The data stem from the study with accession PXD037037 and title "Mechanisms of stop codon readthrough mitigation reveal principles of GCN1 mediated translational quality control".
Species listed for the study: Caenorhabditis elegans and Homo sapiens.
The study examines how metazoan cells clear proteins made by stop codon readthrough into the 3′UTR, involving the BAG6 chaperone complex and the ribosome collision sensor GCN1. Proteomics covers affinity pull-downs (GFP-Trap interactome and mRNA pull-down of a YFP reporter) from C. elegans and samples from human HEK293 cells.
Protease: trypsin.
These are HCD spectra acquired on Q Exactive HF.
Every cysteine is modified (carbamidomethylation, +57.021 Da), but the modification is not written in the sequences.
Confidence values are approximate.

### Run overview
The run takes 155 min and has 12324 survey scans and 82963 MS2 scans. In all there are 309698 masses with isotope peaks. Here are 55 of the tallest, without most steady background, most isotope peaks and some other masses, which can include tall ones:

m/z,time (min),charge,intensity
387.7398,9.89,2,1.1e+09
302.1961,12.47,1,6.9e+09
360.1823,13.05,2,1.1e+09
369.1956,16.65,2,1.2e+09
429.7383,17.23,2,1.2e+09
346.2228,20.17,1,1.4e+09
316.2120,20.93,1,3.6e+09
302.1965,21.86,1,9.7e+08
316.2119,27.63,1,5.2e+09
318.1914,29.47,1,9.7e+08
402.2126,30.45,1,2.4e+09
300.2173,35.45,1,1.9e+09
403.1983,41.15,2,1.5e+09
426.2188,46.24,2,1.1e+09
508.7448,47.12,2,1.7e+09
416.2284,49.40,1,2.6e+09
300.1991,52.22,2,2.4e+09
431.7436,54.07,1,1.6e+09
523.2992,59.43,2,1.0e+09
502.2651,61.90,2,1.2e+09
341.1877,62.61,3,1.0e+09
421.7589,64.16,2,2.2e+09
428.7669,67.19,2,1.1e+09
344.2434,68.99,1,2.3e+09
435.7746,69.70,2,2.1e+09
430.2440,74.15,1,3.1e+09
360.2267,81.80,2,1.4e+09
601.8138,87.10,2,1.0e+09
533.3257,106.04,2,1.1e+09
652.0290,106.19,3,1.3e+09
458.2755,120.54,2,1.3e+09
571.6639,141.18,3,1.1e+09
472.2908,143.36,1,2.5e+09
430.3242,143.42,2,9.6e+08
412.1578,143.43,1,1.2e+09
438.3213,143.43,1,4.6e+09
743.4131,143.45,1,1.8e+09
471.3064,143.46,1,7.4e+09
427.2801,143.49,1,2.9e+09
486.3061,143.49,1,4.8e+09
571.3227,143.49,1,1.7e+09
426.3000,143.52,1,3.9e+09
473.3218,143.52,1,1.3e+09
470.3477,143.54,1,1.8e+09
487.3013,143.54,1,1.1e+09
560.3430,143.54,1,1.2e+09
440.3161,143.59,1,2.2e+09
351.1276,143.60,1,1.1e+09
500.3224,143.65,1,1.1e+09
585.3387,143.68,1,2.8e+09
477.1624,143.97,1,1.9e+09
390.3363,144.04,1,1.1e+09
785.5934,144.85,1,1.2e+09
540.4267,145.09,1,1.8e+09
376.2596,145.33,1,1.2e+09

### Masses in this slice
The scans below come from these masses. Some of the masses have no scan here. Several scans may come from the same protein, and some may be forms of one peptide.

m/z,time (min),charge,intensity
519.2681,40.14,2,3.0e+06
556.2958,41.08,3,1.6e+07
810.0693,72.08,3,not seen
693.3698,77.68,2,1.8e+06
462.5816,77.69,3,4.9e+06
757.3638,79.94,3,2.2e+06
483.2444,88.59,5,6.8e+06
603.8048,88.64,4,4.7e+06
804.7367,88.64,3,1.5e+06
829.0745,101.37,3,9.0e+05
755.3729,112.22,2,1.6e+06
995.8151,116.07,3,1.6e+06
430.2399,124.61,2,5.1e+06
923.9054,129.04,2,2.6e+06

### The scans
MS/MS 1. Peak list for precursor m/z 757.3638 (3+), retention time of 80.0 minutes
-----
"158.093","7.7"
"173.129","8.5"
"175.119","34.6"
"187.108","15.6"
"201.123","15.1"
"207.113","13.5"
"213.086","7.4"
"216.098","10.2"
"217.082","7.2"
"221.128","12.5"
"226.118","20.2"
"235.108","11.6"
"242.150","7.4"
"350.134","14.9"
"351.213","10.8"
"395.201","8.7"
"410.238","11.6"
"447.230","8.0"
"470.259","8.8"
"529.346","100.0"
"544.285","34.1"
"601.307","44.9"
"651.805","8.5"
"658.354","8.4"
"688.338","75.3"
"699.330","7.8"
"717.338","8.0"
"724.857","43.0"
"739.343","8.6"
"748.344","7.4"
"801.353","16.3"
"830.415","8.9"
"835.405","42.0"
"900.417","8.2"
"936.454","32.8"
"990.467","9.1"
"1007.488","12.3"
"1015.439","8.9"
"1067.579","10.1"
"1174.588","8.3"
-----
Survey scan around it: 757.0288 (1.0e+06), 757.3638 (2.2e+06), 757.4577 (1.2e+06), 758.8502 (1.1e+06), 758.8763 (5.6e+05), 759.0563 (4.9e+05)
Peptide call: LSETATNLSSGGGSATFSGPSGQR selected as M+1, very likely
Protein: Soluble NSF attachment protein 29 (snap-29, P83351)
Fragment matches:
175.119: y1
447.230: y4
544.285: y5
601.307: y6
688.338: y7
835.405: y8
936.454: y9
1007.488: y10
201.123: b2
717.338: b7
830.415: b8
158.093: y1-NH3
990.467: y10-NH3
699.330: b7-H2O
900.417: b9-NH3
173.129: a2
207.113: FS-CO internal
216.098: TN internal
217.082: SE internal
235.108: FS internal

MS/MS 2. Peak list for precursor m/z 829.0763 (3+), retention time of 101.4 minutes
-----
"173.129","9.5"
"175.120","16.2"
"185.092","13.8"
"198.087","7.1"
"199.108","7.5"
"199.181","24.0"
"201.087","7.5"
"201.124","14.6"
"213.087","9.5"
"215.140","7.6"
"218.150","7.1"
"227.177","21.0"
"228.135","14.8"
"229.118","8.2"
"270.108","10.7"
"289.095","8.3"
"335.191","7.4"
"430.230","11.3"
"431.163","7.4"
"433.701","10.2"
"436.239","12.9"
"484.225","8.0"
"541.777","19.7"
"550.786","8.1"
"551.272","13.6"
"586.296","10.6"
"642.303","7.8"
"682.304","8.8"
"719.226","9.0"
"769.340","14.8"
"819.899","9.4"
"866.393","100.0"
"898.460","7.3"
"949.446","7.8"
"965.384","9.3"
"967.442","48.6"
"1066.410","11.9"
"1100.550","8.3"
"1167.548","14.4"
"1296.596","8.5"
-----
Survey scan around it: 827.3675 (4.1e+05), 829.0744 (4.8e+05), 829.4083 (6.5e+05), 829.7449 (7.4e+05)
Peptide call: ILGTGASTSQTTAESLTPSMDTSTK, very likely
Protein: Soluble NSF attachment protein 29 (snap-29, P83351)
Fragment matches:
335.191: y3
436.239: y4
551.272: y5
682.304: y6
769.340: y7
866.393: y8
433.701: y8²⁺
967.442: y9
484.225: y9²⁺
1167.548: y11
1296.596: y12
227.177: b2
949.446: y9-H2O
898.460: b10-H2O
1100.550: b12-H2O
199.181: a2
173.129: SL-CO internal
185.092: PS internal
199.108: TP internal
201.087: AE internal
201.124: SL internal
215.140: LT internal
431.163: PSMD internal

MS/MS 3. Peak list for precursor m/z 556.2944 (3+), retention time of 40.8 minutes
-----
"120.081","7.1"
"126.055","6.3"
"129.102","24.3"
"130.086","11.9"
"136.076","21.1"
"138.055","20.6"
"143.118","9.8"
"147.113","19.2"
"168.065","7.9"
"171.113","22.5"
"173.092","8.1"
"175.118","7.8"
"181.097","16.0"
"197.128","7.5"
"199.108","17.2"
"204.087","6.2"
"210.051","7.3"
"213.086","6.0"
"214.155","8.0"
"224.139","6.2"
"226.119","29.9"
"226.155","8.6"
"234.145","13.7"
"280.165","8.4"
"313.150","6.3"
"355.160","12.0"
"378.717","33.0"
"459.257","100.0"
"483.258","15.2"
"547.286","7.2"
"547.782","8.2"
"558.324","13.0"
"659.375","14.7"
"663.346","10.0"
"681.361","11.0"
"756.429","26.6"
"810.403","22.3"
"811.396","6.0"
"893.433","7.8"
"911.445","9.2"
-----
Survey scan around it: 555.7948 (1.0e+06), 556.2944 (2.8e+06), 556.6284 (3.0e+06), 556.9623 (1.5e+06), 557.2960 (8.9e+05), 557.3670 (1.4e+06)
Peptide call: KPQEPTETPTVPQSK, near certain
Protein: Soluble NSF attachment protein 29 (snap-29, P83351)
Fragment matches:
147.113: y1
234.145: y2
459.257: y4
558.324: y5
659.375: y6
756.429: y7
378.717: y7²⁺
226.155: b2
483.258: b4
681.361: b6
810.403: b7
911.445: b8
129.102: y1-H2O
130.086: y1-NH3
173.092: y3-NH3²⁺
663.346: b6-H2O
893.433: b8-H2O
171.113: PT-CO internal
181.097: PT-H2O internal
197.128: VP internal
199.108: PT internal
226.119: PQ internal
313.150: PQS internal
355.160: PQE internal

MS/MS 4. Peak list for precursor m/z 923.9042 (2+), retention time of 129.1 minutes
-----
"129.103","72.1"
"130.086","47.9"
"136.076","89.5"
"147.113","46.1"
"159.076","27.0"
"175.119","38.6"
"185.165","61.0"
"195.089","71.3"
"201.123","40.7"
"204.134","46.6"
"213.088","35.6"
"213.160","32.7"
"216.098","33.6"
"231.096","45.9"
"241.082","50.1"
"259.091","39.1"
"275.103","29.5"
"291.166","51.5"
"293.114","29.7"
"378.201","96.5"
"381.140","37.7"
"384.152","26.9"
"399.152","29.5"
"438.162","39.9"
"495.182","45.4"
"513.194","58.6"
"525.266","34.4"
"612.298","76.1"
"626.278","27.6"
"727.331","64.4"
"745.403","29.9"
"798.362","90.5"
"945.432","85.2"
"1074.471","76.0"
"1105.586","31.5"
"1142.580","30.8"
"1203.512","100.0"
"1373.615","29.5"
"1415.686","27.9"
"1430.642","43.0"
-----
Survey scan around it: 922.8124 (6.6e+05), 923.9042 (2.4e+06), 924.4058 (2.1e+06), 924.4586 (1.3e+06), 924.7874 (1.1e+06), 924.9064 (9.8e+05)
Peptide call: EEGTGGLEEFADSFSSGK, near certain
Protein: DreBriN 1/DreBriN-like (Where Drebrin is from Developmentally REgulated BRaIN protein) family homolog (dbn-1, Q9XUT0)
Fragment matches:
147.113: y1
204.134: y2
291.166: y3
378.201: y4
525.266: y5
612.298: y6
727.331: y7
798.362: y8
945.432: y9
1074.471: y10
1203.512: y11
1373.615: y13
1430.642: y14
259.091: b2
129.103: y1-H2O
130.086: y1-NH3
241.082: b2-H2O
399.152: b4-H2O
513.194: b6-H2O
626.278: b7-H2O
231.096: a2
159.076: GT internal
216.098: GTG internal

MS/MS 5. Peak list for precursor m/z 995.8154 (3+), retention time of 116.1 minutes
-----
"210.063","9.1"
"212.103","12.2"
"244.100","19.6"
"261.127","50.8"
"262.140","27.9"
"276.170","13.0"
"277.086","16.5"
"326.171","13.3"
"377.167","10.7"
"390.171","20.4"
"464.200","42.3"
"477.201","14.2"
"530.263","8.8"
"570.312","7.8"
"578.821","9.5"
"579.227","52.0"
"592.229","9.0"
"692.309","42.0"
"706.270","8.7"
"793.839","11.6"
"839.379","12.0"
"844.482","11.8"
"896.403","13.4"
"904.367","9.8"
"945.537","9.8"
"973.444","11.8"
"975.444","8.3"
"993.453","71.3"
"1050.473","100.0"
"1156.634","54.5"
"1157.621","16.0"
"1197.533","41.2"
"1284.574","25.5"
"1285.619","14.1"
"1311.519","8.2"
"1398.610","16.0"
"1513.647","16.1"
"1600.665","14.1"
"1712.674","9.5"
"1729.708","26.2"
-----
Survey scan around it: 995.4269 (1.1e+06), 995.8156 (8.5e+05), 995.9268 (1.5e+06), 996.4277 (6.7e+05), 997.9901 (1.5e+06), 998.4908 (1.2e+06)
Peptide call: FKPTYDNDETM[+15.9949]LDIEPNTGTVLQAQK selected as M+1, toss-up
Protein: Uncharacterized protein C03F11.3 (C03F11.3, Q11124), if the peptide is right
Fragment matches:
844.482: y8
945.537: y9
1156.634: y11
578.821: y11²⁺
276.170: b2
793.839: b13²⁺
570.312: y11-NH3²⁺

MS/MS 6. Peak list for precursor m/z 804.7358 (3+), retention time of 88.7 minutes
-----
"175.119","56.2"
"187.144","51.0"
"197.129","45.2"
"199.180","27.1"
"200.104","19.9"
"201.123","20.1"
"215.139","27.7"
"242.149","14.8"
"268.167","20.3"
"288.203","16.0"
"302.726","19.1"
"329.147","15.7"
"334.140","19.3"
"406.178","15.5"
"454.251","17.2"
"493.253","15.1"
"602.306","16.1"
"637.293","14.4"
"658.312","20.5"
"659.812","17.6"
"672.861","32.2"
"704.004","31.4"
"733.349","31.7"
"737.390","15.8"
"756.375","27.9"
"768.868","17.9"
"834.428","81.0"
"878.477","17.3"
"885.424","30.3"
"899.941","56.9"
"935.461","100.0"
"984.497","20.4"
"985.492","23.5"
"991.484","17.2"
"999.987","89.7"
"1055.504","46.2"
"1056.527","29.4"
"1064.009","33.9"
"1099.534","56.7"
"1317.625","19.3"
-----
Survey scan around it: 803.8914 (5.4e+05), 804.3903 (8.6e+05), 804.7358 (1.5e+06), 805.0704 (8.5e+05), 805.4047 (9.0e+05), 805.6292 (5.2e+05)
Peptide call: LTAQEAMGHEYFRPVVEAHAR, near certain
Protein: Casein kinase II subunit alpha (kin-3, P18334)
Fragment matches:
175.119: y1
454.251: y4
878.477: y8
672.861: y11²⁺
737.390: y12²⁺
834.428: y14²⁺
899.941: y15²⁺
935.461: y16²⁺
999.987: y17²⁺
1064.009: y18²⁺
1099.534: y19²⁺
215.139: b2
991.484: y17-NH3²⁺
1055.504: y18-NH3²⁺
197.129: b2-H2O
268.167: b3-H2O
187.144: a2
200.104: AQ internal
329.147: AQE internal

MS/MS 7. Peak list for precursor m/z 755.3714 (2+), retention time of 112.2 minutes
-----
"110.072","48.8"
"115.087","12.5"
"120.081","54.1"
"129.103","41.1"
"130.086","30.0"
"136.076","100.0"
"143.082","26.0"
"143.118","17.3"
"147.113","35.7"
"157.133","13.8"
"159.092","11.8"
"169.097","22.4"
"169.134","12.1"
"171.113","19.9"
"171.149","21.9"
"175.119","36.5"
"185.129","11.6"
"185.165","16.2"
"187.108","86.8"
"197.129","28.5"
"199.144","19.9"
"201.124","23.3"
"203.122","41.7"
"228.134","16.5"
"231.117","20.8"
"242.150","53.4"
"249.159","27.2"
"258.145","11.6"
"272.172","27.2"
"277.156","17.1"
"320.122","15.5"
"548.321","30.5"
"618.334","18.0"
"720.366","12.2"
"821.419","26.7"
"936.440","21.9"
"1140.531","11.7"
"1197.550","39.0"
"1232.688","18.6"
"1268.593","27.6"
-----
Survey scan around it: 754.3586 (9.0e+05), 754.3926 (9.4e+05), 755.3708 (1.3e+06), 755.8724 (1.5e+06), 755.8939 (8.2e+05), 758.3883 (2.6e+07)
Peptide call: AAVAGGFDTGDYLPR, near certain
Protein: Secreted protein (CELE_T11B7.5, Q22390)
Fragment matches:
175.119: y1
272.172: y2
548.321: y4
720.366: y6
821.419: y7
936.440: y8
1140.531: y10
1197.550: y11
1268.593: y12
143.082: b2
242.150: b3
115.087: a2
143.118: AV-CO internal
171.113: AV internal
228.134: VAG internal
249.159: YL-CO internal
277.156: YL internal
320.122: GFD internal
120.081: imm F
136.076: imm Y

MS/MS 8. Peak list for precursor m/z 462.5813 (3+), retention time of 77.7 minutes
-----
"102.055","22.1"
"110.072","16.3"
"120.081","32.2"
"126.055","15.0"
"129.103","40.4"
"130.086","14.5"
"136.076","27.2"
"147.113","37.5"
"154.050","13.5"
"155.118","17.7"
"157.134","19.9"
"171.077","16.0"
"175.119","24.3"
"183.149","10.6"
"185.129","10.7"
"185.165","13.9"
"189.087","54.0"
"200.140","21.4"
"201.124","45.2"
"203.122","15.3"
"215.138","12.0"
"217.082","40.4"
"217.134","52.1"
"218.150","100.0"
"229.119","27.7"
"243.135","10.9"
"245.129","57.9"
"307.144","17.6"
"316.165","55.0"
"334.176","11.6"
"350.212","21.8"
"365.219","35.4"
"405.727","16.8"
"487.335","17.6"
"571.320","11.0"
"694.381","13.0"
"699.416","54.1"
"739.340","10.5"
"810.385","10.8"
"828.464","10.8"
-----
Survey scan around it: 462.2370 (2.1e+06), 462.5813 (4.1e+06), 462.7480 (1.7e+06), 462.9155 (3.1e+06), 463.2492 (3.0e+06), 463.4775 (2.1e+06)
Peptide call: SEIDIEPDAIRK, very likely
Protein: DreBriN 1/DreBriN-like (Where Drebrin is from Developmentally REgulated BRaIN protein) family homolog (dbn-1, Q9XUT0)
Fragment matches:
147.113: y1
487.335: y4
699.416: y6
350.212: y6²⁺
828.464: y7
217.082: b2
129.103: y1-H2O
130.086: y1-NH3
200.140: y3-NH3²⁺
405.727: y7-H2O²⁺
189.087: a2
102.055: imm E

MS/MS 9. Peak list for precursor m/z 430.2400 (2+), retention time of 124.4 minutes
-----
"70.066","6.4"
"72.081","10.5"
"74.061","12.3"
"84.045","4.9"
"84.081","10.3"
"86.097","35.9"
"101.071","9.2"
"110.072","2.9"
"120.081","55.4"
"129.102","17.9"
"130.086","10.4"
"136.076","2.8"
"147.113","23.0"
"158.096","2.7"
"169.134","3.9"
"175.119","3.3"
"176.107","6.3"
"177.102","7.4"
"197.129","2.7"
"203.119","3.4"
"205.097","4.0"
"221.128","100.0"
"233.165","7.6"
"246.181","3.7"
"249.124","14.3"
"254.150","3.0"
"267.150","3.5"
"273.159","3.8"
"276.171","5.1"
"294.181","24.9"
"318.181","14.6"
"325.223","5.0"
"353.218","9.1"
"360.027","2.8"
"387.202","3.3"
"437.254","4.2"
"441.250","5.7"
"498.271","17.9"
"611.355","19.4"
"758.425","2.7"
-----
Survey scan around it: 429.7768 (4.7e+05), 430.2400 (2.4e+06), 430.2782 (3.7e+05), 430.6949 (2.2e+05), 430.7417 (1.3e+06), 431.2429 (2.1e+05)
Peptide call: TFIGFFK, near certain
Protein: Probable small nuclear ribonucleoprotein-associated protein B (snr-2, P91918)
Fragment matches:
147.113: y1
294.181: y2
441.250: y3
498.271: y4
611.355: y5
758.425: y6
249.124: b2
129.102: y1-H2O
130.086: y1-NH3
276.171: y2-H2O
74.061: a1
221.128: a2
177.102: GF-CO internal
205.097: GF internal
318.181: FIG internal
84.081: imm K-NH3
86.097: imm L/I
120.081: imm F

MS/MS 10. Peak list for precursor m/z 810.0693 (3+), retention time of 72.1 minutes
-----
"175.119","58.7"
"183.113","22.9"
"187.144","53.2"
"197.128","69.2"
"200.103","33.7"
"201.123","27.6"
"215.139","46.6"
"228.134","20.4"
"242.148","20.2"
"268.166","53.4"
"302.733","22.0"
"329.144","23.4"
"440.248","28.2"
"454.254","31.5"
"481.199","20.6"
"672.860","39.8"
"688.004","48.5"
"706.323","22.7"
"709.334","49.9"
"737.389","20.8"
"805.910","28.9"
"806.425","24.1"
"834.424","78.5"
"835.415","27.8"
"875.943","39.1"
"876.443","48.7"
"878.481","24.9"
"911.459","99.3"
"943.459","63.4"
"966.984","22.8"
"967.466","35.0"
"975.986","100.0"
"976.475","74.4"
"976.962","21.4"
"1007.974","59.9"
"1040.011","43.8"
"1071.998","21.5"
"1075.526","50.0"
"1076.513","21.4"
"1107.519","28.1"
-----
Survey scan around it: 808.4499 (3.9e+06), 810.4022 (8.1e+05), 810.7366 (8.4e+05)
Compared with scan 6, this peptide measures about 16.00 Da heavier. The peaks in common include scan 6's b2, y1, y4, y8, y11²⁺, y12²⁺ and y14²⁺. Moved by the same mass, divided by the ion's charge: that scan's y16²⁺ to 943.459, y17²⁺ to 1007.974, y18²⁺ to 1071.998, y19²⁺ to 1107.519.
Peptide call: LTAQEAM[+15.9949]GHEYFRPVVEAHAR, near certain
Protein: Casein kinase II subunit alpha (kin-3, P18334)
Fragment matches:
175.119: y1
454.254: y4
878.481: y8
672.860: y11²⁺
737.389: y12²⁺
805.910: y13²⁺
834.424: y14²⁺
943.459: y16²⁺
1007.974: y17²⁺
1071.998: y18²⁺
1107.519: y19²⁺
215.139: b2
911.459: y16-CH4SO²⁺
975.986: y17-CH4SO²⁺
1040.011: y18-CH4SO²⁺
1075.526: y19-CH4SO²⁺
197.128: b2-H2O
268.166: b3-H2O
187.144: a2
200.103: AQ internal
329.144: AQE internal

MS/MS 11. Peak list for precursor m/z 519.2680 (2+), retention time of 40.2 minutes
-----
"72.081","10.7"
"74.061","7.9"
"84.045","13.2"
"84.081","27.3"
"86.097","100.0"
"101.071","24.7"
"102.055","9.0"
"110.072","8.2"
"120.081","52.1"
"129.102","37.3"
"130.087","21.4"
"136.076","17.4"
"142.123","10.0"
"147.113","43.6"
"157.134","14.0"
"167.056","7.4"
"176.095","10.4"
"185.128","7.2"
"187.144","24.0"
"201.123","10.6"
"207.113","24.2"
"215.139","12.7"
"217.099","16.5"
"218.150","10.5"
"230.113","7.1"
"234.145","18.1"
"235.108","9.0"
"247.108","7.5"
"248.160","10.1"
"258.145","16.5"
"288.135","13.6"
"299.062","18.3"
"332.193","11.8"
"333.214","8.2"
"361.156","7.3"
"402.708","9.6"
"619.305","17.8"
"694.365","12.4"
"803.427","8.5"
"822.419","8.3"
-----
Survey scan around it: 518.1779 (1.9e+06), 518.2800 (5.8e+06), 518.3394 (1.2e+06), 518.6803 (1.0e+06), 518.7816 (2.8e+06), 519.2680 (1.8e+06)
Peptide call: FSAIASEGQK, very likely
Protein: Vang-like protein (vang-1, H2KY90)
Fragment matches:
147.113: y1
332.193: y3
619.305: y6
803.427: y8
235.108: b2
129.102: y1-H2O
130.087: y1-NH3
258.145: y2-NH3
217.099: b2-H2O
288.135: b3-H2O
207.113: a2
157.134: AI-CO internal
185.128: AI internal
84.045: imm E-H2O
84.081: imm K-NH3
86.097: imm L/I
101.071: imm Q
102.055: imm E
120.081: imm F

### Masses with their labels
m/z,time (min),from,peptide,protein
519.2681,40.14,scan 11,FSAIASEGQK,vang-1
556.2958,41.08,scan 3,KPQEPTETPTVPQSK,snap-29
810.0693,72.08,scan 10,LTAQEAM[+15.9949]GHEYFRPVVEAHAR,kin-3
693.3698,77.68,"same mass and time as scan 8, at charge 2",SEIDIEPDAIRK,dbn-1
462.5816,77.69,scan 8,SEIDIEPDAIRK,dbn-1
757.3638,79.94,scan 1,LSETATNLSSGGGSATFSGPSGQR selected as M+1,snap-29
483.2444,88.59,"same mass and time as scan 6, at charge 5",LTAQEAMGHEYFRPVVEAHAR,kin-3
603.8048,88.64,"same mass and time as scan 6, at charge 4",LTAQEAMGHEYFRPVVEAHAR,kin-3
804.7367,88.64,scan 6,LTAQEAMGHEYFRPVVEAHAR,kin-3
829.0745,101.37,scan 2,ILGTGASTSQTTAESLTPSMDTSTK,snap-29
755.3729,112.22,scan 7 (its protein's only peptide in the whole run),AAVAGGFDTGDYLPR,Secreted protein (Q22390) (rests on one peptide)
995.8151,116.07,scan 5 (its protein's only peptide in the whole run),FKPTYDNDETM[+15.9949]LDIEPNTGTVLQAQK selected as M+1 (uncertain),"C03F11.3, if the peptide is right (rests on one peptide)"
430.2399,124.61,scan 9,TFIGFFK,snr-2
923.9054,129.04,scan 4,EEGTGGLEEFADSFSSGK,dbn-1

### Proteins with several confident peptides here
- Scans 1, 2 and 3: 3 peptides of Soluble NSF attachment protein 29 (snap-29, P83351). These scans cover residues 121-135, 140-163 and 241-265 of its 277 residues.
- Scans 4 and 8: 2 peptides of DreBriN 1/DreBriN-like (Where Drebrin is from Developmentally REgulated BRaIN protein) family homolog (dbn-1, Q9XUT0). These scans cover residues 44-61 and 119-130 of its 643 residues.